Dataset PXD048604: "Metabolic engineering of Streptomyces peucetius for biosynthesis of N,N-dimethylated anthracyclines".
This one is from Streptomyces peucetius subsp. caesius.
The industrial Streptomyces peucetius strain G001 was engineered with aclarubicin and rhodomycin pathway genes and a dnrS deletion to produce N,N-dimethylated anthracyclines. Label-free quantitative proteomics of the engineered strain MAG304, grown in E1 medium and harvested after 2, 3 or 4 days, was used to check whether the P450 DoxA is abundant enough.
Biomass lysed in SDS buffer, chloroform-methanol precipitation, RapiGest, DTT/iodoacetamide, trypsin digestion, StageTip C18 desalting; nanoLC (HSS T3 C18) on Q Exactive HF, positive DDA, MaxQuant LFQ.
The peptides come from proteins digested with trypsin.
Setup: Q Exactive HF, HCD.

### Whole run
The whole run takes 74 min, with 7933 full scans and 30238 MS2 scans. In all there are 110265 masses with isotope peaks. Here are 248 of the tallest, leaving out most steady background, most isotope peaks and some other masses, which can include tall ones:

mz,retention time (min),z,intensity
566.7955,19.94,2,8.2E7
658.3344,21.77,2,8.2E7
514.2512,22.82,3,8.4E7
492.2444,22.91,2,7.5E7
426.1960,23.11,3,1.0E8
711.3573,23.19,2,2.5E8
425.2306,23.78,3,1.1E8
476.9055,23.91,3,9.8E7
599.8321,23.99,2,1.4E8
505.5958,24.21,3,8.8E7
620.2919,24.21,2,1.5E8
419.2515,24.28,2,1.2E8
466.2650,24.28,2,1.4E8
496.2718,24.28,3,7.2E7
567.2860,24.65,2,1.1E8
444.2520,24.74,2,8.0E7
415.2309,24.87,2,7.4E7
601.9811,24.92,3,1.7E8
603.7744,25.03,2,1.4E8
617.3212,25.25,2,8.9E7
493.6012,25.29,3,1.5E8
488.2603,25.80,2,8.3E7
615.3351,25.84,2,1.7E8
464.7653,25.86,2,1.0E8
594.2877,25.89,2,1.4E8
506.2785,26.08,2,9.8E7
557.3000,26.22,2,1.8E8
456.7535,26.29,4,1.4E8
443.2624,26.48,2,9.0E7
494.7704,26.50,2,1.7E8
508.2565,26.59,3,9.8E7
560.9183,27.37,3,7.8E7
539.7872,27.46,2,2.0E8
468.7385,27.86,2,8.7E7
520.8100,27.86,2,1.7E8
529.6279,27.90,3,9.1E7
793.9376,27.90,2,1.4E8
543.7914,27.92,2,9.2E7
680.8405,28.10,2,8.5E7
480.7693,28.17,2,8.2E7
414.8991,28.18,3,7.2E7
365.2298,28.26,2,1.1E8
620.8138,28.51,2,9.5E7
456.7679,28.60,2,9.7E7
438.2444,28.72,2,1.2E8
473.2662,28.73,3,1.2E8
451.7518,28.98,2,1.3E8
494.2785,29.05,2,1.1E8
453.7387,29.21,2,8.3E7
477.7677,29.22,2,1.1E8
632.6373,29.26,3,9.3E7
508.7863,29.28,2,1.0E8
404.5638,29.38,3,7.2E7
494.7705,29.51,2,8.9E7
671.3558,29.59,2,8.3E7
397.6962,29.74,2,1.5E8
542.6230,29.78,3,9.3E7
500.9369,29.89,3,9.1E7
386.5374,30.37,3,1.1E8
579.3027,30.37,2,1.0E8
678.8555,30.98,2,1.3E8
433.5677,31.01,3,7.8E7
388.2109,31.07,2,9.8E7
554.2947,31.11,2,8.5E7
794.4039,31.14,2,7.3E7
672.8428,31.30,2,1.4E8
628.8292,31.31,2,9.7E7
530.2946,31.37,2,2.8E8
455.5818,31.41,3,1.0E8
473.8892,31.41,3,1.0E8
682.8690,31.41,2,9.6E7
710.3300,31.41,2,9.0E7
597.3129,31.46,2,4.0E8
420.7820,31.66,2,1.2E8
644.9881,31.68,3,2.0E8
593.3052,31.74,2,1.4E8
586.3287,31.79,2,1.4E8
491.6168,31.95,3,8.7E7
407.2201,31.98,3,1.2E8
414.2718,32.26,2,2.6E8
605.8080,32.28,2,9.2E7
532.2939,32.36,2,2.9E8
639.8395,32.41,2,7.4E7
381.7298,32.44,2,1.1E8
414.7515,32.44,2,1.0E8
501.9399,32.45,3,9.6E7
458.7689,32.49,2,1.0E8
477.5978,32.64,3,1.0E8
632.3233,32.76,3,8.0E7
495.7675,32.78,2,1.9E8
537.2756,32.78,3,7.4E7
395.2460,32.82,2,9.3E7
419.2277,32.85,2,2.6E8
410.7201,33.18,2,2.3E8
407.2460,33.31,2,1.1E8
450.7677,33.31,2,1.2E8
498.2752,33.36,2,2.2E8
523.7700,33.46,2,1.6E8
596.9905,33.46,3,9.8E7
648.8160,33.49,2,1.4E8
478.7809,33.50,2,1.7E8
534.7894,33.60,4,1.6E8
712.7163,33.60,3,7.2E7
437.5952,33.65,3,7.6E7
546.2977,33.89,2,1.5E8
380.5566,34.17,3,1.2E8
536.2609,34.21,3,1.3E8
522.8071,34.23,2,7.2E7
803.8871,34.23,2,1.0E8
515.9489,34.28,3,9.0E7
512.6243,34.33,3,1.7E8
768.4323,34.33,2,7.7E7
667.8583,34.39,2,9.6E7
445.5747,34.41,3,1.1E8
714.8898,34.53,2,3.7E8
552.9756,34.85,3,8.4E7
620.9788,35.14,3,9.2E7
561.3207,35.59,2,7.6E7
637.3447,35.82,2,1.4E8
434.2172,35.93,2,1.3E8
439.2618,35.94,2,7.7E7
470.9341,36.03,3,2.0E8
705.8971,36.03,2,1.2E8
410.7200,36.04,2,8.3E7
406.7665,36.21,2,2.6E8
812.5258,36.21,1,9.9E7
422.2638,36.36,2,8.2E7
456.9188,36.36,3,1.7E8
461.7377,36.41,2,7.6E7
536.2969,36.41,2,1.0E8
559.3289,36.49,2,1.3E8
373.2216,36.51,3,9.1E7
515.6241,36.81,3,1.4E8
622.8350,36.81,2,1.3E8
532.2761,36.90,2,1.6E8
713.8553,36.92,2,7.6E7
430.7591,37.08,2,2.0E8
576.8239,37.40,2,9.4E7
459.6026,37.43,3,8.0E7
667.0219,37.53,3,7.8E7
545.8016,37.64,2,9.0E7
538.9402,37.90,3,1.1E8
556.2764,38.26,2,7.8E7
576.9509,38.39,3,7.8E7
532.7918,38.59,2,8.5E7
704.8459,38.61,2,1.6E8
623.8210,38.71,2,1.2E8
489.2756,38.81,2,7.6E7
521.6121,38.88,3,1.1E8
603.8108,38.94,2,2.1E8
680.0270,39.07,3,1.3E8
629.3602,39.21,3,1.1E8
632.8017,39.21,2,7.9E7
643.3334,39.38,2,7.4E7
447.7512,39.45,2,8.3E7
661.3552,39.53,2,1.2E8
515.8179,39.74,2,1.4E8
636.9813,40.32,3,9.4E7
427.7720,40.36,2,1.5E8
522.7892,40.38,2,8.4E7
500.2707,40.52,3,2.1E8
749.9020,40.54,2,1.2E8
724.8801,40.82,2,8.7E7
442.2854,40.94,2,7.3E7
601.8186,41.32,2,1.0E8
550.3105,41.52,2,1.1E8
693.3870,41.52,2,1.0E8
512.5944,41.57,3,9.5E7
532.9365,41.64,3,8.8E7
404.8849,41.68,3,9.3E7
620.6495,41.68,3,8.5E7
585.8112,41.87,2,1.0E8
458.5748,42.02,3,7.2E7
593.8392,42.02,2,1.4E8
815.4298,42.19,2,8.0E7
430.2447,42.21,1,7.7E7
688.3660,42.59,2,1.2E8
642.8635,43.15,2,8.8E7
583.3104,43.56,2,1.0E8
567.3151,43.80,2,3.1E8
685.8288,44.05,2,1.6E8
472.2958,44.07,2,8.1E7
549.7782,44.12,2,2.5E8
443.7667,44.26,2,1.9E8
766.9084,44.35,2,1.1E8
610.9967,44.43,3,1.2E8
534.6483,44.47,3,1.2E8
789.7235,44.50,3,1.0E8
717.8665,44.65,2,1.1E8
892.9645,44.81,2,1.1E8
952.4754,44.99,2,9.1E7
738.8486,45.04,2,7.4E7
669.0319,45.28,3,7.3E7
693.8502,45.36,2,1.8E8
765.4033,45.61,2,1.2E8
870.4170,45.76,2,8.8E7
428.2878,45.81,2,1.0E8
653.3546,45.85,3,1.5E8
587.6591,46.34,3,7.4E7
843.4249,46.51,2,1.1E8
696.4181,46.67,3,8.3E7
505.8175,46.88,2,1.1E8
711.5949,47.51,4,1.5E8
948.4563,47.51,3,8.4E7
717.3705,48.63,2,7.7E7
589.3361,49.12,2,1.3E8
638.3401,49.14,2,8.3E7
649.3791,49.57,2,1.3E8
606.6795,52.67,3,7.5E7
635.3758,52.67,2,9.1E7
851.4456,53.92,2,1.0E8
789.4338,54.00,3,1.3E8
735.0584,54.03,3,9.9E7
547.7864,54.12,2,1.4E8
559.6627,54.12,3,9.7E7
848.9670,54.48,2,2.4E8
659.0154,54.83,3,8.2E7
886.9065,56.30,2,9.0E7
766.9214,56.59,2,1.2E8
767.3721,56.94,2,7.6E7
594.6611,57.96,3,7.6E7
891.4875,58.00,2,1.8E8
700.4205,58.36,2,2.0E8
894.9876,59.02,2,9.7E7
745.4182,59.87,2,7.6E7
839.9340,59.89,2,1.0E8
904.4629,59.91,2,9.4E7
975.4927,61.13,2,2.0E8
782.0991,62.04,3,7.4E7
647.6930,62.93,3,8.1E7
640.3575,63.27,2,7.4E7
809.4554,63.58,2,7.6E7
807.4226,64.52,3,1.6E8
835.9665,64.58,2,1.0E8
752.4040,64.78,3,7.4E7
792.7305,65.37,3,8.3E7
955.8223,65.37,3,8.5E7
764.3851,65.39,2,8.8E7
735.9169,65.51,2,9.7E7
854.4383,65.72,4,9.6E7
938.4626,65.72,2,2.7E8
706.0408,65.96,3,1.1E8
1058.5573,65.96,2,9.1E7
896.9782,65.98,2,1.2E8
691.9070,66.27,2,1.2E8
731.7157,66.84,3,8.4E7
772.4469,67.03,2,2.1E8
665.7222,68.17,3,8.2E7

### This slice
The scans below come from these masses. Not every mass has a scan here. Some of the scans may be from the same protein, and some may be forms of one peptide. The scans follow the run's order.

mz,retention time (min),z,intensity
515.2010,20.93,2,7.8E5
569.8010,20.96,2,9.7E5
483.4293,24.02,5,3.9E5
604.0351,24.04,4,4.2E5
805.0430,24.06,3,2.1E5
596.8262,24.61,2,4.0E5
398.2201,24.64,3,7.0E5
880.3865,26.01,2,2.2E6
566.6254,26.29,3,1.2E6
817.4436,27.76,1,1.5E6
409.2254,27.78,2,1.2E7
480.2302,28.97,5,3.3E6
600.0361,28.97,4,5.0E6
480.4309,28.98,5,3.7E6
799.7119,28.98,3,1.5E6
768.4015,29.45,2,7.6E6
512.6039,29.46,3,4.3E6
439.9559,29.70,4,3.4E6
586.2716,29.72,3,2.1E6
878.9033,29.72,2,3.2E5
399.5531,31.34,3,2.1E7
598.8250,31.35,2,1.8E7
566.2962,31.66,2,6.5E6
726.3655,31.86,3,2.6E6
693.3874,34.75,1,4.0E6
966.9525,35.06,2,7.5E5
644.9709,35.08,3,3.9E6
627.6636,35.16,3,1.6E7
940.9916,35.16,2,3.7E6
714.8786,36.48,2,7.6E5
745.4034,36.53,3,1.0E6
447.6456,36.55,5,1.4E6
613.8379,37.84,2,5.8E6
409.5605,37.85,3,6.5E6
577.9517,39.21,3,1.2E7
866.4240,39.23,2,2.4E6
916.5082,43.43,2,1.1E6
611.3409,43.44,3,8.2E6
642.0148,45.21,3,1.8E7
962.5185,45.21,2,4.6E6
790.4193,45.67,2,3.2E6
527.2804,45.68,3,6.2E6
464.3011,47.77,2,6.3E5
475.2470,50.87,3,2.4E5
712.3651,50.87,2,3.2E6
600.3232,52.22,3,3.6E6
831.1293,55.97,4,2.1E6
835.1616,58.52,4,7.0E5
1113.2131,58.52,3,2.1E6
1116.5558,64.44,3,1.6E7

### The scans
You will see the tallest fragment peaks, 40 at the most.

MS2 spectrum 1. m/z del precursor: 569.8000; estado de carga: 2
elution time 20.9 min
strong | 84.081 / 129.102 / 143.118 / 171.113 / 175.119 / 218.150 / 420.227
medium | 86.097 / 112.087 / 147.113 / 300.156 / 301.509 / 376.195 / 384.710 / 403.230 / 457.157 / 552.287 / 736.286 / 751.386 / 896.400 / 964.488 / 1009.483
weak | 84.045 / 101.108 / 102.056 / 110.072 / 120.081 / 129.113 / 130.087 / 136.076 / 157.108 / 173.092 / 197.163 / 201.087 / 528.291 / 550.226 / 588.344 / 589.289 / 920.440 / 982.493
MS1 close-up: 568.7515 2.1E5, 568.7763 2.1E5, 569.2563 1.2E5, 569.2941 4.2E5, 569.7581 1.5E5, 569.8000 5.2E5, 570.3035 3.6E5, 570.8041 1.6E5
Assigned peaks:
147.113: y1
218.150: y2
896.400: y8
1009.483: y9
920.440: b8
129.102: y1-H2O
130.087: y1-NH3
101.108: a1
84.045: imm(E-H2O)
84.081: imm(K-NH3)
86.097: imm(L/I)
102.056: imm(E)
136.076: imm(Y)
Putative peptide: KLAEEYADAK via the M+1 peak
Probability correct: 70%

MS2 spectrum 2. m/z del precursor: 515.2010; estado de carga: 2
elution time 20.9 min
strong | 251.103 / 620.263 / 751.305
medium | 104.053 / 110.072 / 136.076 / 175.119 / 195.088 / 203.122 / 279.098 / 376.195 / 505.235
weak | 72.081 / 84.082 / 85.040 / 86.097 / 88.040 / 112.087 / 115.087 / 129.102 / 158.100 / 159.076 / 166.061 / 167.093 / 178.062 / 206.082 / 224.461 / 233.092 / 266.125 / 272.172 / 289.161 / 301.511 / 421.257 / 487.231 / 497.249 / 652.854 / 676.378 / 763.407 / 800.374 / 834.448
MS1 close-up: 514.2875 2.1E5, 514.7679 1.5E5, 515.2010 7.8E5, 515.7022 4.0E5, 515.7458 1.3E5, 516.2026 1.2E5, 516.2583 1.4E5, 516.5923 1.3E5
Assigned peaks:
175.119: y1
289.161: y3
376.195: y4
505.235: y5
620.263: y6
751.305: y7
279.098: b2
487.231: y5-H2O
88.040: a1
251.103: a2
104.053: imm(M)
112.087: imm(R-NH3)
136.076: imm(Y)
Putative peptide: DYMDESGGR
Probability correct: 99%
From: GuaB3 family IMP dehydrogenase-related protein (OGH68_21810, A0ABY6ID05)

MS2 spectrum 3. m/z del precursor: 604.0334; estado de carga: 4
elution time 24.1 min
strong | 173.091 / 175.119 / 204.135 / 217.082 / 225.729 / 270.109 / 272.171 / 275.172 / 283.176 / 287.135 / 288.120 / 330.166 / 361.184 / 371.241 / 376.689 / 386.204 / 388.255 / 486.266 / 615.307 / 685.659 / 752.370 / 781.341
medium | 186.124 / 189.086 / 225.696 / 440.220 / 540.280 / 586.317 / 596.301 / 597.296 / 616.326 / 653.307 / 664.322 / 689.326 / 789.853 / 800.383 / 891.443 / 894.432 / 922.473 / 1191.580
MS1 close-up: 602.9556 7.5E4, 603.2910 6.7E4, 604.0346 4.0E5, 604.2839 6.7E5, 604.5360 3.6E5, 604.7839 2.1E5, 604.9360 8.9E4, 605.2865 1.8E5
Assigned peaks:
175.119: y1
272.171: y2
371.241: y3
186.124: y3²⁺
486.266: y4
615.307: y5
752.370: y6
376.689: y6²⁺
922.473: y8
789.853: y13²⁺
653.307: y17³⁺
685.659: y18³⁺
173.091: b2
288.120: b3
597.296: y5-H2O
1191.580: y11-CH4SO
781.341: y13-NH3²⁺
270.109: b3-H2O
189.086: internal TD-CO
217.082: internal TD
283.176: internal PGK
Putative peptide: ATDAPGKGHHWGM[Oxidation]EAVHEDVPR
Probability correct: 98%
From: GuaB3 family IMP dehydrogenase-related protein (OGH68_21810, A0ABY6ID05)

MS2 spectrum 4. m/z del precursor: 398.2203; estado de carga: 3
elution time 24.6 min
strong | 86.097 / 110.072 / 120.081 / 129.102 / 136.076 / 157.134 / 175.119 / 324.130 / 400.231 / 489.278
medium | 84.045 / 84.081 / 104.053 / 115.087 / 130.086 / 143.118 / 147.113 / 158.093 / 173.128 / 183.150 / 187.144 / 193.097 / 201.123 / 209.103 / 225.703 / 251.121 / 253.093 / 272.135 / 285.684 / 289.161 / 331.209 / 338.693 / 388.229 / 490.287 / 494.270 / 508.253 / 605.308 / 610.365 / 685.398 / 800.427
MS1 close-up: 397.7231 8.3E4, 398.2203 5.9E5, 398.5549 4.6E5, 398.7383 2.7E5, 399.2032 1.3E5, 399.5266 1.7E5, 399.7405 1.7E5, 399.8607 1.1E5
Assigned peaks:
175.119: y1
289.161: y2
388.229: y3
489.278: y4
685.398: y6
800.427: y7
508.253: b5
605.308: b6
158.093: y1-NH3
272.135: y2-NH3
157.134: a2
173.128: internal VT-CO
201.123: internal VT
209.103: internal AH
253.093: internal HD
324.130: internal AHD
86.097: imm(L/I)
110.072: imm(H)
Putative peptide: ALAHDPVTVNR
Probability correct: 99%
From: DUF3263 domain-containing protein (OGH68_16460, A0ABY6IAC2)

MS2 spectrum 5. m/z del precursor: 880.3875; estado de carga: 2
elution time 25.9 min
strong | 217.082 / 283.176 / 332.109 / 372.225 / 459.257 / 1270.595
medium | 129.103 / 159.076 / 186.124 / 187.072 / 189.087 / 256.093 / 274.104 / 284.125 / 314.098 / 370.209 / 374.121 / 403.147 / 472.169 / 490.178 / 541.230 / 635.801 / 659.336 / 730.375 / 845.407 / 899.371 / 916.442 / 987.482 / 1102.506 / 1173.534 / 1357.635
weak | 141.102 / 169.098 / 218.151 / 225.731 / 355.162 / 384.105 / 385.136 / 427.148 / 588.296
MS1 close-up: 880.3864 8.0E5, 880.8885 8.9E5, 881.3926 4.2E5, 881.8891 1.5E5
Assigned peaks:
218.151: y2
372.225: y4
459.257: y5
588.296: y6
659.336: y7
730.375: y8
845.407: y9
916.442: y10
987.482: y11
1102.506: y12
1173.534: y13
1270.595: y14
635.801: y14²⁺
1357.635: y15
217.082: b2
332.109: b3
403.147: b4
490.178: b5
314.098: b3-H2O
385.136: b4-H2O
472.169: b5-H2O
189.087: a2
141.102: internal PA-CO
159.076: internal AS
169.098: internal PA
186.124: internal GK
187.072: internal DA
256.093: internal DAS-H2O
274.104: internal DAS
283.176: internal PGK
284.125: internal PAD
355.162: internal PADA
370.209: internal SPGK
541.230: internal PADAAD
Putative peptide: SEDASPADAADAAESPGKA
Probability correct: 99%

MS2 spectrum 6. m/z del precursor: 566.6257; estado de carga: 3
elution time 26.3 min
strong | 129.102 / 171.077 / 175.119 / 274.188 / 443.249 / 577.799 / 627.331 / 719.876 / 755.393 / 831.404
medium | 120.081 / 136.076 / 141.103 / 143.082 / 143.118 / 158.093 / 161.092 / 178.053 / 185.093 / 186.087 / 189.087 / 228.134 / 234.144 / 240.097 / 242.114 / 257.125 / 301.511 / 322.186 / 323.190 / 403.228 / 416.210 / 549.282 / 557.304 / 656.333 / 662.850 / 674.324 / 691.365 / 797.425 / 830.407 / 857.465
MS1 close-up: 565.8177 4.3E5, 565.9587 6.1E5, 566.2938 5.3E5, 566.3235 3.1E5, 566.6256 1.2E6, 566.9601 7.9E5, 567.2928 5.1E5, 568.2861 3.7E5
Assigned peaks:
175.119: y1
403.228: y3
443.249: y8²⁺
549.282: y10²⁺
577.799: y11²⁺
627.331: y12²⁺
662.850: y13²⁺
691.365: y14²⁺
719.876: y15²⁺
755.393: y16²⁺
189.087: b2
158.093: y1-NH3
797.425: y7-NH3
171.077: b2-H2O
242.114: b3-H2O
161.092: a2
186.087: internal AGG
228.134: internal GAV
257.125: internal AGGA
Putative peptide: STAGGAVGPDAPASRLDR
Probability correct: 99%

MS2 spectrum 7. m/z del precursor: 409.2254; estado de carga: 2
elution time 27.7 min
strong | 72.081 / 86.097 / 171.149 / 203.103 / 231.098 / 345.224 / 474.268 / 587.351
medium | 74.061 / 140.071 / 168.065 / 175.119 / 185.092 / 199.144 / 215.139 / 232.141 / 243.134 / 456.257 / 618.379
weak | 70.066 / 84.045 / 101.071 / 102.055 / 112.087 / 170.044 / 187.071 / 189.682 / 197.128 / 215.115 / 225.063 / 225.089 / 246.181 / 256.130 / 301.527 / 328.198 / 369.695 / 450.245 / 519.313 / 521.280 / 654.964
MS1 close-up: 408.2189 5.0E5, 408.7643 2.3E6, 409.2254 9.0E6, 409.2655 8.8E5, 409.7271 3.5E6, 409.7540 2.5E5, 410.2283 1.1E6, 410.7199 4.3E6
Assigned peaks:
175.119: y1
232.141: y2
345.224: y3
474.268: y4
587.351: y5
231.098: b2
215.115: y2-NH3
328.198: y3-NH3
456.257: y4-H2O
74.061: a1
203.103: a2
215.139: internal EI-CO
243.134: internal EI
84.045: imm(E-H2O)
86.097: imm(L/I)
102.055: imm(E)
112.087: imm(R-NH3)
Putative peptide: TEIEIGR
Probability correct: 99%
From: GuaB3 family IMP dehydrogenase-related protein (OGH68_21810, A0ABY6ID05)

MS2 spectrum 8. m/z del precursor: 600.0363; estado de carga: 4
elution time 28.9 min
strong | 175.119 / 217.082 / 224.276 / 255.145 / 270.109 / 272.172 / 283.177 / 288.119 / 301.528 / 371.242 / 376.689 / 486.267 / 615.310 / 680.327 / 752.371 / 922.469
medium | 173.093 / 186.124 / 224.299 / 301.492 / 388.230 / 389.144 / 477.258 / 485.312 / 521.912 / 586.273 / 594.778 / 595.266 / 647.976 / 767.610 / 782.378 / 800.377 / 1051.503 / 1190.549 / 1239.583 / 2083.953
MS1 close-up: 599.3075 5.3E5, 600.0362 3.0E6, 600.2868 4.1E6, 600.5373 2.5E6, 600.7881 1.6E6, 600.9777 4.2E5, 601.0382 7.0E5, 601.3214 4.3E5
Against scan 3, this peptide measures about 15.99 Da lighter. Shared peaks include scan 3's y2, y3, y3²⁺, y4, y5, y6, y6²⁺ and y8. Shifted by that mass, divided by the ion's charge: that scan's y17³⁺ to 647.976, y18³⁺ to 680.327.
Assigned peaks:
175.119: y1
272.172: y2
371.242: y3
186.124: y3²⁺
486.267: y4
615.310: y5
752.371: y6
376.689: y6²⁺
922.469: y8
1239.583: y11
586.273: y15³⁺
647.976: y17³⁺
680.327: y18³⁺
173.093: b2
288.119: b3
255.145: y2-NH3
270.109: b3-H2O
217.082: internal TD
283.177: internal PGK
477.258: internal PGKGH
Putative peptide: ATDAPGKGHHWGMEAVHEDVPR
Probability correct: 99%
From: GuaB3 family IMP dehydrogenase-related protein (OGH68_21810, A0ABY6ID05)

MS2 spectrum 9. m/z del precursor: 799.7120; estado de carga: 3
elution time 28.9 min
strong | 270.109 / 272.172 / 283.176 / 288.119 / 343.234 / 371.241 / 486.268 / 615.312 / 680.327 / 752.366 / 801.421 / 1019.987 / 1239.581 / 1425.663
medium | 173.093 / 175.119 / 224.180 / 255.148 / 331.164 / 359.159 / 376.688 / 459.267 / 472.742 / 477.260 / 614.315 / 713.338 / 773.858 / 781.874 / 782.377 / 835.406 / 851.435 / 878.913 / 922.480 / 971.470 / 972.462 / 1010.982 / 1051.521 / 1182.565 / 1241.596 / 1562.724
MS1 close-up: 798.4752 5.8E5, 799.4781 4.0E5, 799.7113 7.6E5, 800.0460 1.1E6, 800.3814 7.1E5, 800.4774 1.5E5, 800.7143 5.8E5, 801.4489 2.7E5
The same neutral mass as scan 8, at another charge and at about the same time. Shared peaks include that scan's y2, y3, y4, y5, y6, y6²⁺, y8 and y11.
Assigned peaks:
175.119: y1
272.172: y2
371.241: y3
486.268: y4
615.312: y5
752.366: y6
376.688: y6²⁺
851.435: y7
922.480: y8
1051.521: y9
1182.565: y10
1239.581: y11
1425.663: y12
713.338: y12²⁺
1562.724: y13
781.874: y13²⁺
878.913: y15²⁺
971.470: y17²⁺
1019.987: y18²⁺
173.093: b2
288.119: b3
359.159: b4
835.406: b9
972.462: b10
773.858: b15²⁺
255.148: y2-NH3
1010.982: y18-H2O²⁺
270.109: b3-H2O
680.327: b8-H2O
331.164: a4
283.176: internal PGK
477.260: internal PGKGH
614.315: internal PGKGHH
782.377: y13²⁺ isotope
Putative peptide: ATDAPGKGHHWGMEAVHEDVPR
Probability correct: 99%
From: GuaB3 family IMP dehydrogenase-related protein (OGH68_21810, A0ABY6ID05)

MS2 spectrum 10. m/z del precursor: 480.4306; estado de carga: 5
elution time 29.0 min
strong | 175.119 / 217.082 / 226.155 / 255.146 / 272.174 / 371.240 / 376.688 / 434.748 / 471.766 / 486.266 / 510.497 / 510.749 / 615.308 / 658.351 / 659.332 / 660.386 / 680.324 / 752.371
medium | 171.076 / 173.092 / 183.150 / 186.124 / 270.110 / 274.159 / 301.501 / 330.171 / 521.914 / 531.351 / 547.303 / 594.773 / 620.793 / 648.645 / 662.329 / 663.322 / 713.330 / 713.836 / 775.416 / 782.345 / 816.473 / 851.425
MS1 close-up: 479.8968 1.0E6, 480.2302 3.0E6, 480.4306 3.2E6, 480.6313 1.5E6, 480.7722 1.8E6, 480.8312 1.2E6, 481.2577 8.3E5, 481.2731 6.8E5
Assigned peaks:
175.119: y1
272.174: y2
371.240: y3
186.124: y3²⁺
486.266: y4
615.308: y5
752.371: y6
376.688: y6²⁺
851.425: y7
713.330: y12²⁺
680.324: y18³⁺
173.092: b2
255.146: y2-NH3
270.110: b3-H2O
713.836: y12²⁺ isotope
Putative peptide: ATDAPGKGHHWGMEAVHEDVPR via the M+1 peak
Probability correct: 90%
From: GuaB3 family IMP dehydrogenase-related protein (OGH68_21810, A0ABY6ID05)

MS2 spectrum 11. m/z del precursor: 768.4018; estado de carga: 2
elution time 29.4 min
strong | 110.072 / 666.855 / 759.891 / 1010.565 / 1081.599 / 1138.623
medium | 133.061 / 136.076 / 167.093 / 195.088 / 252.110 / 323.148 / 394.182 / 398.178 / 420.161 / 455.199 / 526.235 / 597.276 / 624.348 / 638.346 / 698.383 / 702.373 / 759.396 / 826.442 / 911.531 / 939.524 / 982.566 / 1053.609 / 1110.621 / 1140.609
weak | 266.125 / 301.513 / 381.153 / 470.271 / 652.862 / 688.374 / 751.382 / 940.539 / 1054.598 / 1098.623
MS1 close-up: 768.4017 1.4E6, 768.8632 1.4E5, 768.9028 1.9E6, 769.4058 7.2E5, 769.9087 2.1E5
Assigned peaks:
133.061: y1
398.178: y4
455.199: y5
526.235: y6
597.276: y7
470.271: b4
698.383: b6
826.442: b7
939.524: b8
1010.565: b9
1081.599: b10
1138.623: b11
638.346: b12²⁺
666.855: b13²⁺
702.373: b14²⁺
381.153: y4-NH3
911.531: a8
982.566: a9
1053.609: a10
1110.621: a11
759.396: prec-H2O²⁺
759.891: prec-NH3²⁺
167.093: internal GH-CO
195.088: internal GH
252.110: internal GHG
266.125: internal AGH
323.148: internal AGHG
110.072: imm(H)
Putative peptide: LAERVEQIAAGHGAN
Probability correct: 99%

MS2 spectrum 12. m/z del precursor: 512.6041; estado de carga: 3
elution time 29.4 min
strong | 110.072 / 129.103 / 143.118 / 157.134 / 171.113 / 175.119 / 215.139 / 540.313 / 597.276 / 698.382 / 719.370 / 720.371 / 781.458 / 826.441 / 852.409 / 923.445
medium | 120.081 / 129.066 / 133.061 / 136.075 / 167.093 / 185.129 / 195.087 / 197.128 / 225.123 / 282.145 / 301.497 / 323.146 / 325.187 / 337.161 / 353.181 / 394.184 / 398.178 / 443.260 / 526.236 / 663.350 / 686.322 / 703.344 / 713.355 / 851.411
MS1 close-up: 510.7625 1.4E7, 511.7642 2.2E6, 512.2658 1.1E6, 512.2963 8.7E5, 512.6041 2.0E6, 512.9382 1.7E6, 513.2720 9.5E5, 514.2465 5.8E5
The same neutral mass as scan 11, in a different charge state and at about the same time. Recurring here: scan 11's b6, b7, y1, y4, y6 and y7.
Assigned peaks:
133.061: y1
398.178: y4
526.236: y6
597.276: y7
185.129: b2
698.382: b6
826.441: b7
703.344: y14-NH3²⁺
157.134: a2
323.146: internal AGHG
337.161: internal AAGH
110.072: imm(H)
Putative peptide: LAERVEQIAAGHGAN
Probability correct: 99%

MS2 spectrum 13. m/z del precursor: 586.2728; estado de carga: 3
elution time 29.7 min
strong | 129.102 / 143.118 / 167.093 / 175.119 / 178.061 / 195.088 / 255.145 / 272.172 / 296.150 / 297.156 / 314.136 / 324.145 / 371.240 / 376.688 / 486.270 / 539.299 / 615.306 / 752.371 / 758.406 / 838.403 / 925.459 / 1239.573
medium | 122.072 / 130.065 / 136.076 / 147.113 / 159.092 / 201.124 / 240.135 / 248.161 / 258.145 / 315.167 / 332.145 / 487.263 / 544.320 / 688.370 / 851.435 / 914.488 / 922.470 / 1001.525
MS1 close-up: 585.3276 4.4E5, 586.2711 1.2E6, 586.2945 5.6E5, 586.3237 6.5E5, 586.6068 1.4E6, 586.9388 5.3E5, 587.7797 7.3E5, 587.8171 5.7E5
Compared with scan 9, the neutral mass is about 640.32 Da lighter. The peaks in common include scan 9's y3, y4, y5, y6, y6²⁺, y7, y8 and y11. Shifted by that mass: scan 9's b9 to 195.088 (b2 here), b10 to 332.145 (b3 here).
Assigned peaks:
175.119: y1
272.172: y2
371.240: y3
486.270: y4
615.306: y5
752.371: y6
376.688: y6²⁺
851.435: y7
922.470: y8
1239.573: y11
195.088: b2
332.145: b3
255.145: y2-NH3
314.136: b3-H2O
167.093: a2
296.150: internal HW-CO
324.145: internal HW
159.092: imm(W)
Putative peptide: GHHWGMEAVHEDVPR
Probability correct: 99%
From: GuaB3 family IMP dehydrogenase-related protein (OGH68_21810, A0ABY6ID05)

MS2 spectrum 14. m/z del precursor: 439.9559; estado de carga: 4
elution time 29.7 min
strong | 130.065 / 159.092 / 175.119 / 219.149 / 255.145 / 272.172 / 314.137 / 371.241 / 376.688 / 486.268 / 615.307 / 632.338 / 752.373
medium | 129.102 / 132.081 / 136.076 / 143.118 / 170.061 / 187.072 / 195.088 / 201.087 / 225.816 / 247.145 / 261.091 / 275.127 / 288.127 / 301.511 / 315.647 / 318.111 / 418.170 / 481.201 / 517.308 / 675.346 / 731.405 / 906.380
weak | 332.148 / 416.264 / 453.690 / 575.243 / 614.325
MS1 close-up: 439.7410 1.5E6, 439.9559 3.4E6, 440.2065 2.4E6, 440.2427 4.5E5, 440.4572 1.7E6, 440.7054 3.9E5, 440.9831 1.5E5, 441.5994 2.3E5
Same neutral mass as scan 13, at another charge and at about the same time. Recurring here: that scan's b3, y1, y2, y3, y4, y5, y6 and y6²⁺.
Assigned peaks:
175.119: y1
272.172: y2
371.241: y3
486.268: y4
615.307: y5
752.373: y6
376.688: y6²⁺
195.088: b2
332.148: b3
575.243: b5
288.127: b5²⁺
418.170: b7²⁺
906.380: b8
453.690: b8²⁺
255.145: y2-NH3
314.137: b3-H2O
201.087: internal EA
261.091: internal ME
275.127: internal HH
318.111: internal GME
159.092: imm(W)
Putative peptide: GHHWGMEAVHEDVPR
Probability correct: 99%
From: GuaB3 family IMP dehydrogenase-related protein (OGH68_21810, A0ABY6ID05)

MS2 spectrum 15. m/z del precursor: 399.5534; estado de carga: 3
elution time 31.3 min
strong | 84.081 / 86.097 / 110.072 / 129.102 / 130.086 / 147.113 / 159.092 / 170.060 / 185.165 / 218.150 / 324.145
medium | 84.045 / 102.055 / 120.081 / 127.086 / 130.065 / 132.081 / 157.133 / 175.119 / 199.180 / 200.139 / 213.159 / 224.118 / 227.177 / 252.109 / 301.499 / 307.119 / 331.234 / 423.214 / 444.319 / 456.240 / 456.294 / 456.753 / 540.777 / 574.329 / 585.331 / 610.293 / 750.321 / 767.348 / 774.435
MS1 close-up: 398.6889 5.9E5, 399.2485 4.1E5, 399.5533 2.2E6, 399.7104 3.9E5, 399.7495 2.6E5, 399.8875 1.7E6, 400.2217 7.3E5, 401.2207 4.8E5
Assigned peaks:
147.113: y1
218.150: y2
331.234: y3
444.319: y4
774.435: y7
423.214: b3
129.102: y1-H2O
130.086: y1-NH3
200.139: y2-H2O
540.777: y9-NH3²⁺
199.180: internal LL-CO
227.177: internal LL
252.109: internal HN
324.145: internal WH
84.045: imm(E-H2O)
84.081: imm(K-NH3)
86.097: imm(L/I)
102.055: imm(E)
110.072: imm(H)
159.092: imm(W)
Putative peptide: VWHNSELLAK
Probability correct: 99%

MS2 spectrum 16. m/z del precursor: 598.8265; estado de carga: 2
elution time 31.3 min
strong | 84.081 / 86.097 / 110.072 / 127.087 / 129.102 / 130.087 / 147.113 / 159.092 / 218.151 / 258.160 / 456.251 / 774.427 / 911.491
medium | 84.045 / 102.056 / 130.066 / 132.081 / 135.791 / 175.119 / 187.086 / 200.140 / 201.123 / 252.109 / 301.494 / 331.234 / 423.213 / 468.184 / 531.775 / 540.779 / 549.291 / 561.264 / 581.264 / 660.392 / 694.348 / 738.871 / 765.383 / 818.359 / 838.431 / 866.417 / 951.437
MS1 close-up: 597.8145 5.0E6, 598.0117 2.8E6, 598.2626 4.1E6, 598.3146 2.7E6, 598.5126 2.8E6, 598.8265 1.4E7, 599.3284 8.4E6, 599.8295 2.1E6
Same neutral mass as scan 15, in a different charge state and at about the same time. Shared peaks include scan 15's b3, y1, y2 and y3.
Assigned peaks:
147.113: y1
218.151: y2
331.234: y3
660.392: y6
911.491: y8
456.251: y8²⁺
549.291: y9²⁺
423.213: b3
866.417: b7
129.102: y1-H2O
130.087: y1-NH3
200.140: y2-H2O
201.123: y2-NH3
540.779: y9-NH3²⁺
258.160: a2
252.109: internal HN
468.184: internal HNSE
84.045: imm(E-H2O)
84.081: imm(K-NH3)
86.097: imm(L/I)
102.056: imm(E)
110.072: imm(H)
159.092: imm(W)
Putative peptide: VWHNSELLAK
Probability correct: 99%

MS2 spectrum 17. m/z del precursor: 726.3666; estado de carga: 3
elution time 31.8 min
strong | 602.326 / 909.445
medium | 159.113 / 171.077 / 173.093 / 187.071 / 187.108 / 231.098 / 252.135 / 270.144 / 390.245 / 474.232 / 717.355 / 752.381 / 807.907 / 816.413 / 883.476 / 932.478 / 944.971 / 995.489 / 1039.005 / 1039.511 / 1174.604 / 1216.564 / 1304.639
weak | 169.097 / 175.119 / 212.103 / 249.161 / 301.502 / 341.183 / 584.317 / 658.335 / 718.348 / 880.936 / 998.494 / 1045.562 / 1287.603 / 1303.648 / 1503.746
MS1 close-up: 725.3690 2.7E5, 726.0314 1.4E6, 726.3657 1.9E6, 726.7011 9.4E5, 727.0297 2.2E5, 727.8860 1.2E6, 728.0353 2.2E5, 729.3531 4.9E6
Assigned peaks:
390.245: y3
602.326: y5
717.355: y6
932.478: y8
1045.562: y9
1174.604: y10
1303.648: y11
752.381: y13²⁺
816.413: y14²⁺
880.936: y15²⁺
909.445: y16²⁺
944.971: y17²⁺
995.489: y18²⁺
1039.005: y19²⁺
187.108: b2
584.317: y5-H2O
807.907: y14-NH3²⁺
169.097: b2-H2O
270.144: b3-H2O
341.183: b4-H2O
159.113: a2
173.093: internal TA
187.071: internal GE
1039.511: y19²⁺ isotope
Putative peptide: VSTAGEQSLEELSKDPDRSK via the M+1 peak
Probability correct: 99%

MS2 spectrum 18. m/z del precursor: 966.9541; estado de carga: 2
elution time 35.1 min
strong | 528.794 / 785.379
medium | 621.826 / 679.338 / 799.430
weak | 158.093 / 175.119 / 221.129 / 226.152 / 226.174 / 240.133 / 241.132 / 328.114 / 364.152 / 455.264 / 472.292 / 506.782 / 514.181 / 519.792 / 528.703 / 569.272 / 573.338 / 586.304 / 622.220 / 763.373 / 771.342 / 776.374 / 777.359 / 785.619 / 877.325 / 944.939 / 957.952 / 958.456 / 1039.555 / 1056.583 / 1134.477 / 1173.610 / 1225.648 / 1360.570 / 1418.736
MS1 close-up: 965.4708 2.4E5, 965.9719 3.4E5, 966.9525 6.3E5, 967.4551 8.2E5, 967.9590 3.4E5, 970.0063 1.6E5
Assigned peaks:
175.119: y1
472.292: y4
573.338: y5
799.430: y7
1056.583: y9
528.794: y9²⁺
586.304: y10²⁺
621.826: y11²⁺
679.338: y12²⁺
785.379: y14²⁺
364.152: b3
877.325: b8
1134.477: b10
1360.570: b12
158.093: y1-NH3
455.264: y4-NH3
1039.555: y9-NH3
519.792: y9-H2O²⁺
776.374: y14-H2O²⁺
221.129: a2
957.952: prec-H2O²⁺
328.114: internal DPD
514.181: internal PDDAD
958.456: prec-H2O²⁺ isotope
Putative peptide: TFDPDDADTRPETPLSR
Probability correct: 99%

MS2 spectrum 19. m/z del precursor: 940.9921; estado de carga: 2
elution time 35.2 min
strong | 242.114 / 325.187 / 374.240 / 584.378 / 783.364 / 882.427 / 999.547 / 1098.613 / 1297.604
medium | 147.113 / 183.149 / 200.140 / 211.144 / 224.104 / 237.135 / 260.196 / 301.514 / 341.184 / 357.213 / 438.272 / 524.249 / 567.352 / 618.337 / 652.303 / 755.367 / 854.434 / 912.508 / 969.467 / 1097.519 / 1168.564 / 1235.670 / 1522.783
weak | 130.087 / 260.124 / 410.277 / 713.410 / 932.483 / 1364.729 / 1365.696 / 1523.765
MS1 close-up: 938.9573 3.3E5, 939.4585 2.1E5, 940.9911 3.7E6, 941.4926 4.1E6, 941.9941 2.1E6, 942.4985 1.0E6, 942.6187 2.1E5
Assigned peaks:
147.113: y1
260.196: y2
374.240: y3
584.378: y5
713.410: y6
912.508: y9
999.547: y10
1098.613: y11
1235.670: y12
618.337: y12²⁺
1364.729: y13
1522.783: y15
260.124: b3
783.364: b8
882.427: b9
969.467: b10
1097.519: b12
1168.564: b13
1297.604: b14
130.087: y1-NH3
357.213: y3-NH3
567.352: y5-NH3
242.114: b3-H2O
341.184: b4-H2O
755.367: a8
854.434: a9
932.483: prec-NH3²⁺
183.149: internal PL-CO
211.144: internal PL
237.135: internal HV
325.187: internal PLN
438.272: internal PLNL
Putative peptide: GTTVSAEHVSGAAEPLNLK
Probability correct: 99%
From: GuaB3 family IMP dehydrogenase-related protein (OGH68_21810, A0ABY6ID05)

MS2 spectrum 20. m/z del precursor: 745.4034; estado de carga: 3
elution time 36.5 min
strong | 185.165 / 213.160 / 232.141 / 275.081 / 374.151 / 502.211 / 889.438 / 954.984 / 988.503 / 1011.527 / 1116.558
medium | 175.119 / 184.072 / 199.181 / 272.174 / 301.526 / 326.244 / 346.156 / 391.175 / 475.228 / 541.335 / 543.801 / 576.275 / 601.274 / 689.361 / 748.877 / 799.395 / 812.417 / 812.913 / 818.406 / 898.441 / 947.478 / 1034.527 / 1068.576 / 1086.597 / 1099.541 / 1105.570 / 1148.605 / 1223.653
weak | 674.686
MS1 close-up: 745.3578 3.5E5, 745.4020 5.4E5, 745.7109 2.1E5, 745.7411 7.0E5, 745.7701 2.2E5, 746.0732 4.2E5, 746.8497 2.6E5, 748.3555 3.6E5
Assigned peaks:
541.335: y5
1086.597: y9
543.801: y9²⁺
1223.653: y10
812.417: y13²⁺
898.441: y15²⁺
954.984: y16²⁺
674.686: y17³⁺
213.160: b2
326.244: b3
1148.605: b10
1068.576: y9-H2O
889.438: y15-H2O²⁺
185.165: a2
812.913: y13²⁺ isotope
Putative peptide: VILIGDERDHPYERPPLSK
Probability correct: 90%

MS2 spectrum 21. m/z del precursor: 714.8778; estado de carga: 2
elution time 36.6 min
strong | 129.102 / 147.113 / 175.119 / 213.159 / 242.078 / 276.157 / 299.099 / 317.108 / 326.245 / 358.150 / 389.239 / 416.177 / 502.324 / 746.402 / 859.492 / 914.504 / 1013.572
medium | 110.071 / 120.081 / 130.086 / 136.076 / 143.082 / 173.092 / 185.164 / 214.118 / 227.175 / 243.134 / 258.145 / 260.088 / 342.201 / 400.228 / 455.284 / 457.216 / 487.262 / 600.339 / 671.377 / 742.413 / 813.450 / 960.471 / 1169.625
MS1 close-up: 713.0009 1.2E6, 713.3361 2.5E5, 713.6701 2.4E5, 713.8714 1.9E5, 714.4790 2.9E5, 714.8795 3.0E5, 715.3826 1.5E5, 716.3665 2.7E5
Assigned peaks:
175.119: y1
400.228: y3
487.262: y4
600.339: y5
671.377: y6
742.413: y7
813.450: y8
914.504: y9
1013.572: y10
260.088: b2
317.108: b3
416.177: b4
242.078: b2-H2O
299.099: b3-H2O
214.118: internal AAA
Putative peptide: [Carbamidomethyl]-DSGVVTAAALSPQR
Probability correct: 70%
From: GuaB3 family IMP dehydrogenase-related protein (OGH68_21810, A0ABY6ID05), if the peptide is right

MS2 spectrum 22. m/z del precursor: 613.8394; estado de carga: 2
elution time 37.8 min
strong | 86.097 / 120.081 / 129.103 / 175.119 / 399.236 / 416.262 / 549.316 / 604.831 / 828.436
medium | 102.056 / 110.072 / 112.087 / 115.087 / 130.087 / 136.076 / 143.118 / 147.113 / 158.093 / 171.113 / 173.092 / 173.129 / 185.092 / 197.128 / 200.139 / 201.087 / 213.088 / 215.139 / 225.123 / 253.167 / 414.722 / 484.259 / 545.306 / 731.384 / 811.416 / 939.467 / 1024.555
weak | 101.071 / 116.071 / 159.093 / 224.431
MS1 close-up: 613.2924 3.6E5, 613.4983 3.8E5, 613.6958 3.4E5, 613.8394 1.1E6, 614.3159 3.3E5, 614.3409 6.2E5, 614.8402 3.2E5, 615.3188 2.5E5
Assigned peaks:
175.119: y1
416.262: y4
545.306: y5
731.384: y6
828.436: y7
414.722: y7²⁺
549.316: y9²⁺
399.236: b3
811.416: b6
939.467: b8
158.093: y1-NH3
484.259: y8-NH3²⁺
225.123: b2-H2O
102.056: a1
215.139: a2
604.831: prec-H2O²⁺
143.118: internal GI-CO
171.113: internal GI
173.092: internal EA-CO
201.087: internal EA
86.097: imm(L/I)
112.087: imm(R-NH3)
159.093: imm(W)
Putative peptide: ELRPWEAGIR
Probability correct: 99%

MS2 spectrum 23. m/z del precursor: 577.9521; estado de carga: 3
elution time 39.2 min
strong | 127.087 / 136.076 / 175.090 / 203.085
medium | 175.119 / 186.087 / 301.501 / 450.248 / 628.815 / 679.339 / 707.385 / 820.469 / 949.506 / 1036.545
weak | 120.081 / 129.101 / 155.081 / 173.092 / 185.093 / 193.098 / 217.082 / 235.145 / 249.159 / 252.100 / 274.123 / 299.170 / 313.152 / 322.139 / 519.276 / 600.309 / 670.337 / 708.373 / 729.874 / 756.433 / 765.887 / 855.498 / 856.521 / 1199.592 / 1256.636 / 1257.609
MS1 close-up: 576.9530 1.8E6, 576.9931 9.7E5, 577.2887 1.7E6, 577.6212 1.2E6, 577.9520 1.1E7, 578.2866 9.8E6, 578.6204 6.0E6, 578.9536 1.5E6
Assigned peaks:
175.119: y1
450.248: y3
707.385: y5
820.469: y6
949.506: y7
1036.545: y8
1199.592: y9
600.309: y9²⁺
1256.636: y10
628.815: y10²⁺
679.339: y11²⁺
729.874: y12²⁺
203.085: b2
274.123: b3
670.337: y11-H2O²⁺
175.090: a2
155.081: internal AT-H2O
173.092: internal AT
217.082: internal SE
322.139: internal TGY
120.081: imm(F)
136.076: imm(Y)
Putative peptide: AMATTGYSELKEFQR
Probability correct: 99%
From: GuaB3 family IMP dehydrogenase-related protein (OGH68_21810, A0ABY6ID05)

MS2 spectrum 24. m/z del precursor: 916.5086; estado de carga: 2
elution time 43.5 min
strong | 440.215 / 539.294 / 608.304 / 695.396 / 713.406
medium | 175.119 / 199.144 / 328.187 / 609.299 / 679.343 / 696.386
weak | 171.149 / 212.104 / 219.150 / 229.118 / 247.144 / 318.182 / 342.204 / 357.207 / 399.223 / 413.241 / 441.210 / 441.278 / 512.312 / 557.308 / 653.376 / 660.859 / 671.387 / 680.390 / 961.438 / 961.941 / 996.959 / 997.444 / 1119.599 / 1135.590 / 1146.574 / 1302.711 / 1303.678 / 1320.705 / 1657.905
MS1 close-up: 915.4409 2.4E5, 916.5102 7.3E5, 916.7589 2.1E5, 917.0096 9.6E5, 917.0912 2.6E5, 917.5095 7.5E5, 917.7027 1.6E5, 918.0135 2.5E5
Assigned peaks:
175.119: y1
713.406: y6
1320.705: y12
660.859: y12²⁺
696.386: y13²⁺
199.144: b2
328.187: b3
441.278: b4
512.312: b5
680.390: b7
1119.599: b11
1657.905: b16
695.396: y6-H2O
1135.590: y10-NH3
1302.711: y12-H2O
1303.678: y12-NH3
171.149: a2
212.104: internal PN
229.118: internal VE
342.204: internal VEI
413.241: internal VEIA
440.215: internal PNLD
539.294: internal PGLRD
608.304: internal PAPNLD
Putative peptide: VVEIAPAPNLDPGLRDR
Probability correct: 90%

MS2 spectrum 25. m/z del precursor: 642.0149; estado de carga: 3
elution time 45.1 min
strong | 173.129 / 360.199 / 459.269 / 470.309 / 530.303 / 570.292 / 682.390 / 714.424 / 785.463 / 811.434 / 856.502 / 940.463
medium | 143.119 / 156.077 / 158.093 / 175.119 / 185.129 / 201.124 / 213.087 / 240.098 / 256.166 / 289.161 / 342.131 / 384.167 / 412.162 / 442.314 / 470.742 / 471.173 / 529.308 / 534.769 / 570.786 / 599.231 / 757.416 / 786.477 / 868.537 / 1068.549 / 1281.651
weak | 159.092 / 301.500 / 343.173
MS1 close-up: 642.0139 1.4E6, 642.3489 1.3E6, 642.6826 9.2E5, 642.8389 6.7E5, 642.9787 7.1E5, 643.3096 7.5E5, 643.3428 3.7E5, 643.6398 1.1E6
Assigned peaks:
175.119: y1
289.161: y3
360.199: y4
459.269: y5
530.303: y6
714.424: y8
785.463: y9
856.502: y10
470.309: b4
682.390: b6
811.434: b7
940.463: b8
470.742: b8²⁺
1068.549: b9
534.769: b9²⁺
570.292: b10²⁺
1281.651: b12
158.093: y1-NH3
343.173: y4-NH3
442.314: a4
173.129: internal TV-CO
185.129: internal AL
201.124: internal TV
213.087: internal PD
256.166: internal AAL
342.131: internal PDE
471.173: internal PDEE
599.231: internal PDEEQ
Putative peptide: RLTVPDEEQAAALAVAGGR
Probability correct: 99%

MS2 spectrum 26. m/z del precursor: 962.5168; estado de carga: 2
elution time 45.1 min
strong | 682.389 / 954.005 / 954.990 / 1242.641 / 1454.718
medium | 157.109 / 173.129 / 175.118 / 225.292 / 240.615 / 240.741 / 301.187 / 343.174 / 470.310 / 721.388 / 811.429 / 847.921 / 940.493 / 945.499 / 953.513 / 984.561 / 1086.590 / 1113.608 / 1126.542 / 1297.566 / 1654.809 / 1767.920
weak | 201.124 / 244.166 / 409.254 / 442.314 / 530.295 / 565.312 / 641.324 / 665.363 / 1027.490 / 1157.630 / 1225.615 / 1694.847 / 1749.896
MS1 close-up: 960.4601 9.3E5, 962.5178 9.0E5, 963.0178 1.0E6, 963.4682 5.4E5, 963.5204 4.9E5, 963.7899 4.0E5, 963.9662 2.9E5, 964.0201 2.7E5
The same neutral mass as scan 25, in a different charge state and at about the same time. Recurring here: scan 25's b4, b6, b7, y1 and y6.
Assigned peaks:
175.118: y1
530.295: y6
984.561: y11
1113.608: y12
1242.641: y13
1454.718: y15
1654.809: y17
1767.920: y18
470.310: b4
682.389: b6
811.429: b7
641.324: b12²⁺
1749.896: b18
157.109: y1-H2O
343.174: y4-NH3
1225.615: y13-NH3
665.363: b6-NH3
442.314: a4
953.513: prec-H2O²⁺
954.005: prec-NH3²⁺
173.129: internal TV-CO
201.124: internal TV
Putative peptide: RLTVPDEEQAAALAVAGGR
Probability correct: 99%

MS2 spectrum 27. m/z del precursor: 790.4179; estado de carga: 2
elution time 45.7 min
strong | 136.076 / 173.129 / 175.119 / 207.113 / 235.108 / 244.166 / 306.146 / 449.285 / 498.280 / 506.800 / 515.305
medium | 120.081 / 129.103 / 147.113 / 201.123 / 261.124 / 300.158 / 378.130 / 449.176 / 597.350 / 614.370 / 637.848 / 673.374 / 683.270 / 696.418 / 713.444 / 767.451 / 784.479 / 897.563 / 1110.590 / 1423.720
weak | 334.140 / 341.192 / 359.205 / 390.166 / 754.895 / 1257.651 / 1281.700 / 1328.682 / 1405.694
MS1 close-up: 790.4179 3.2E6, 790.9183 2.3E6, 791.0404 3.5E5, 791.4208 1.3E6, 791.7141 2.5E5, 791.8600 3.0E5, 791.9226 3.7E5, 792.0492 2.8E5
Assigned peaks:
175.119: y1
515.305: y4
614.370: y5
713.444: y6
784.479: y7
897.563: y8
449.285: y8²⁺
506.800: y9²⁺
637.848: y11²⁺
673.374: y12²⁺
754.895: y13²⁺
235.108: b2
306.146: b3
683.270: b6
498.280: y4-NH3
597.350: y5-NH3
696.418: y6-NH3
767.451: y7-NH3
1110.590: y10-NH3
1257.651: y11-NH3
1328.682: y12-NH3
207.113: a2
300.158: internal DIA
334.140: internal AFD
341.192: internal PSR
378.130: internal FDD
120.081: imm(F)
136.076: imm(Y)
Putative peptide: AYAFDDIAVVPSRR
Probability correct: 99%
From: GuaB3 family IMP dehydrogenase-related protein (OGH68_21810, A0ABY6ID05)

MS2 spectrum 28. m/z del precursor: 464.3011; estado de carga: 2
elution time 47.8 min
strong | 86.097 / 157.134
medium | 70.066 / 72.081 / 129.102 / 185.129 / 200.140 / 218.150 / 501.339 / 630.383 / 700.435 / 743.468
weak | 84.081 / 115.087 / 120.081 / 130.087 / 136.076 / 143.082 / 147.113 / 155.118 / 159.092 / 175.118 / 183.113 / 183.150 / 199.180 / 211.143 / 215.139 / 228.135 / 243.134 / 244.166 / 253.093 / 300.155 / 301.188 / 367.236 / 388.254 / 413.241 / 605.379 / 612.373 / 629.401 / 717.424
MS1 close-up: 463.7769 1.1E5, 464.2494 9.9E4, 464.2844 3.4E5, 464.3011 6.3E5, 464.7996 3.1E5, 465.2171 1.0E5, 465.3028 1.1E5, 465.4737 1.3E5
Assigned peaks:
147.113: y1
218.150: y2
388.254: y4
501.339: y5
630.383: y6
743.468: y7
185.129: b2
129.102: y1-H2O
130.087: y1-NH3
200.140: y2-H2O
612.373: y6-H2O
157.134: a2
215.139: internal IE-CO
243.134: internal IE
300.155: internal ELG
413.241: internal IELG
84.081: imm(K-NH3)
86.097: imm(L/I)
Putative peptide: ALIELGIAK
Probability correct: 90%

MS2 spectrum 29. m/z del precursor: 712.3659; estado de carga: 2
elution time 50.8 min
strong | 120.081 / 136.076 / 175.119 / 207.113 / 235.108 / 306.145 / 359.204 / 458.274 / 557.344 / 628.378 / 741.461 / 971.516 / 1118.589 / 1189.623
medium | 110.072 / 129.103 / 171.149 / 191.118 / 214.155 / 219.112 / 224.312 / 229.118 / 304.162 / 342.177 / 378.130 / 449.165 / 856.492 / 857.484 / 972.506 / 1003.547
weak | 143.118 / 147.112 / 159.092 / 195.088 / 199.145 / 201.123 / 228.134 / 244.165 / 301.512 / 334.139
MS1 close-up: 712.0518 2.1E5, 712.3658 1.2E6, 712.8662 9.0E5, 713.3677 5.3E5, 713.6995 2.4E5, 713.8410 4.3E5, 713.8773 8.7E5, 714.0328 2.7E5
Against scan 27, the neutral mass is about 156.10 Da lighter. Recurring here: scan 27's b2, b3 and y1. Shifted by that mass: scan 27's y4 to 359.204 (y3 here), y5 to 458.274 (y4 here), y6 to 557.344 (y5 here), y7 to 628.378 (y6 here), y8 to 741.461 (y7 here).
Assigned peaks:
175.119: y1
359.204: y3
458.274: y4
557.344: y5
628.378: y6
741.461: y7
856.492: y8
971.516: y9
1118.589: y10
1189.623: y11
235.108: b2
306.145: b3
342.177: y3-NH3
207.113: a2
171.149: internal VV-CO
191.118: internal AF-CO
199.145: internal VV
201.123: internal DI-CO
219.112: internal AF
229.118: internal DI
334.139: internal AFD
378.130: internal FDD
449.165: internal AFDD
120.081: imm(F)
136.076: imm(Y)
Putative peptide: AYAFDDIAVVPSR
Probability correct: 99%
From: GuaB3 family IMP dehydrogenase-related protein (OGH68_21810, A0ABY6ID05)

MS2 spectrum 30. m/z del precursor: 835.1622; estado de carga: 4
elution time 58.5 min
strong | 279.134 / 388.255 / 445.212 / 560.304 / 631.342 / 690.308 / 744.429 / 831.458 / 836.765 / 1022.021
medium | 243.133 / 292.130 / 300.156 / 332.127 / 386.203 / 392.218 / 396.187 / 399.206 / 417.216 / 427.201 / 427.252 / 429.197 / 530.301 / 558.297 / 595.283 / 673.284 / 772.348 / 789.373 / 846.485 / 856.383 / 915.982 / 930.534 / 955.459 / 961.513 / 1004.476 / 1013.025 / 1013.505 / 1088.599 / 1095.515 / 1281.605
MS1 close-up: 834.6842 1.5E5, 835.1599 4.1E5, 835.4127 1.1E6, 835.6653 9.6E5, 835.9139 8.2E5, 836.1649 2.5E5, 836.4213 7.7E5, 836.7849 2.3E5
Assigned peaks:
388.255: y4
560.304: y6
631.342: y7
744.429: y8
831.458: y9
930.534: y10
1088.599: y12
915.982: y19²⁺
1022.021: y21²⁺
1013.505: y29³⁺
300.156: b3
429.197: b4
690.308: b6
789.373: b7
1004.476: b9
1013.025: y21-H2O²⁺
673.284: b6-NH3
772.348: b7-NH3
243.133: internal LE
292.130: internal YQ
Putative peptide: DALENFVQSYQPDAASREEVGTVSLAGDGIAK
Probability correct: 90%

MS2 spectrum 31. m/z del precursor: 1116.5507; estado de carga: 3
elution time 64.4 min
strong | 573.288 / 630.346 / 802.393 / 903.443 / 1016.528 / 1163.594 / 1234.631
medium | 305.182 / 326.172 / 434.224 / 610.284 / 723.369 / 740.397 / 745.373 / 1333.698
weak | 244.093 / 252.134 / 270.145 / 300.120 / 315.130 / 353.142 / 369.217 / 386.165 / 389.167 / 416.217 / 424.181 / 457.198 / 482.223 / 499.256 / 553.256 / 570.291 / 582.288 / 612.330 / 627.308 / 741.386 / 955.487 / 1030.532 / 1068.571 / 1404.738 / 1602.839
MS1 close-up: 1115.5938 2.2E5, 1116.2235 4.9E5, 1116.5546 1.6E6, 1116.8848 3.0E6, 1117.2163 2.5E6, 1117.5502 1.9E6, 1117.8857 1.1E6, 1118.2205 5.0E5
Assigned peaks:
305.182: y3
434.224: y4
630.346: y6
745.373: y7
802.393: y8
903.443: y9
1016.528: y10
1163.594: y11
1234.631: y12
1333.698: y13
1404.738: y14
1602.839: y16
499.256: b5
570.291: b6
627.308: b7
740.397: b8
955.487: b10
1068.571: b11
416.217: y4-H2O
612.330: y6-H2O
482.223: b5-NH3
610.284: b7-NH3
723.369: b8-NH3
244.093: internal NE
252.134: internal PTA-H2O
270.145: internal PTA
315.130: internal ANE
326.172: internal PVE
386.165: internal AANE
Putative peptide: IAANEAGINTLDDQFN[Deamidated]GPTAVAFITGDPVESAK
Probability correct: 85%

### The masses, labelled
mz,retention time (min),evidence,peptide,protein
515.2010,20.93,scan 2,DYMDESGGR,GuaB3 family IMP dehydrogenase-related protein (A0ABY6ID05)
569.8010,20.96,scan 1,KLAEEYADAK via the M+1 peak (uncertain),-
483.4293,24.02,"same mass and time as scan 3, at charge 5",ATDAPGKGHHWGM[Oxidation]EAVHEDVPR,GuaB3 family IMP dehydrogenase-related protein (A0ABY6ID05)
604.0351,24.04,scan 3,ATDAPGKGHHWGM[Oxidation]EAVHEDVPR,GuaB3 family IMP dehydrogenase-related protein (A0ABY6ID05)
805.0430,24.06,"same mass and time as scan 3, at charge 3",ATDAPGKGHHWGM[Oxidation]EAVHEDVPR,GuaB3 family IMP dehydrogenase-related protein (A0ABY6ID05)
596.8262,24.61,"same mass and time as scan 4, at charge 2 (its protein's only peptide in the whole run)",ALAHDPVTVNR,DUF3263 domain-containing protein (A0ABY6IAC2) (rests on one peptide)
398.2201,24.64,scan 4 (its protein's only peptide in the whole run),ALAHDPVTVNR,DUF3263 domain-containing protein (A0ABY6IAC2) (rests on one peptide)
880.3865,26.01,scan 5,SEDASPADAADAAESPGKA,-
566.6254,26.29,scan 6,STAGGAVGPDAPASRLDR,-
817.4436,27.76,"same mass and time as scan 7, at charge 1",TEIEIGR,GuaB3 family IMP dehydrogenase-related protein (A0ABY6ID05)
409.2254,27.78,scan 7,TEIEIGR,GuaB3 family IMP dehydrogenase-related protein (A0ABY6ID05)
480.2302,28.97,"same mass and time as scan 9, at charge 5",ATDAPGKGHHWGMEAVHEDVPR,GuaB3 family IMP dehydrogenase-related protein (A0ABY6ID05)
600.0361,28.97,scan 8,ATDAPGKGHHWGMEAVHEDVPR,GuaB3 family IMP dehydrogenase-related protein (A0ABY6ID05)
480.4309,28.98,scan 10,ATDAPGKGHHWGMEAVHEDVPR via the M+1 peak,GuaB3 family IMP dehydrogenase-related protein (A0ABY6ID05)
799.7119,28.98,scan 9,ATDAPGKGHHWGMEAVHEDVPR,GuaB3 family IMP dehydrogenase-related protein (A0ABY6ID05)
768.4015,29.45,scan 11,LAERVEQIAAGHGAN,-
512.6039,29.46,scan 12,LAERVEQIAAGHGAN,-
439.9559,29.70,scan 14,GHHWGMEAVHEDVPR,GuaB3 family IMP dehydrogenase-related protein (A0ABY6ID05)
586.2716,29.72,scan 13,GHHWGMEAVHEDVPR,GuaB3 family IMP dehydrogenase-related protein (A0ABY6ID05)
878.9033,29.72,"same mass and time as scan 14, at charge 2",GHHWGMEAVHEDVPR,GuaB3 family IMP dehydrogenase-related protein (A0ABY6ID05)
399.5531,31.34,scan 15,VWHNSELLAK,-
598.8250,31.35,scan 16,VWHNSELLAK,-
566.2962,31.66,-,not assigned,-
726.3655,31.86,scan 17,VSTAGEQSLEELSKDPDRSK via the M+1 peak,-
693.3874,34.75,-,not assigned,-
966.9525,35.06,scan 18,TFDPDDADTRPETPLSR,-
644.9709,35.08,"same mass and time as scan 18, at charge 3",TFDPDDADTRPETPLSR,-
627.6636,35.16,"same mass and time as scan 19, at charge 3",GTTVSAEHVSGAAEPLNLK,GuaB3 family IMP dehydrogenase-related protein (A0ABY6ID05)
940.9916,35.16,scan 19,GTTVSAEHVSGAAEPLNLK,GuaB3 family IMP dehydrogenase-related protein (A0ABY6ID05)
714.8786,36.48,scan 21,[Carbamidomethyl]-DSGVVTAAALSPQR (uncertain),"GuaB3 family IMP dehydrogenase-related protein (A0ABY6ID05), if the peptide is right"
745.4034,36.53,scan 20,VILIGDERDHPYERPPLSK,-
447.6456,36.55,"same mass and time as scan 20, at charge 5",VILIGDERDHPYERPPLSK,-
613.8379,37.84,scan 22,ELRPWEAGIR,-
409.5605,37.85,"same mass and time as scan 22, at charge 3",ELRPWEAGIR,-
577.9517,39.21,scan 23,AMATTGYSELKEFQR,GuaB3 family IMP dehydrogenase-related protein (A0ABY6ID05)
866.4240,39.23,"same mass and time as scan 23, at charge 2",AMATTGYSELKEFQR,GuaB3 family IMP dehydrogenase-related protein (A0ABY6ID05)
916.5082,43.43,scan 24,VVEIAPAPNLDPGLRDR,-
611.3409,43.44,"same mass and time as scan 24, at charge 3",VVEIAPAPNLDPGLRDR,-
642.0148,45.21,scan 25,RLTVPDEEQAAALAVAGGR,-
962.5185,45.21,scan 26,RLTVPDEEQAAALAVAGGR,-
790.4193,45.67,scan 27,AYAFDDIAVVPSRR,GuaB3 family IMP dehydrogenase-related protein (A0ABY6ID05)
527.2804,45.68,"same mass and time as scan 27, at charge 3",AYAFDDIAVVPSRR,GuaB3 family IMP dehydrogenase-related protein (A0ABY6ID05)
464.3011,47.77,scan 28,ALIELGIAK,-
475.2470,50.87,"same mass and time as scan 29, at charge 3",AYAFDDIAVVPSR,GuaB3 family IMP dehydrogenase-related protein (A0ABY6ID05)
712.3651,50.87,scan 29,AYAFDDIAVVPSR,GuaB3 family IMP dehydrogenase-related protein (A0ABY6ID05)
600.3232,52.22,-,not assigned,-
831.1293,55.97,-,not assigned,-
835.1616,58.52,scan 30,DALENFVQSYQPDAASREEVGTVSLAGDGIAK,-
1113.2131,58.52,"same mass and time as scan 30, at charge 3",DALENFVQSYQPDAASREEVGTVSLAGDGIAK,-
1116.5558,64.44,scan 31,IAANEAGINTLDDQFN[Deamidated]GPTAVAFITGDPVESAK,-

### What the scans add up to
- Scans 2, 3, 7, 8, 9, 10, 13, 14, 19, 23, 27 and 29: 8 peptides of GuaB3 family IMP dehydrogenase-related protein (OGH68_21810, A0ABY6ID05). These scans cover residues 2-8, 15-28, 162-180, 247-255, 291-312 and 348-362 of its 374 residues. Scan 21 may belong here too.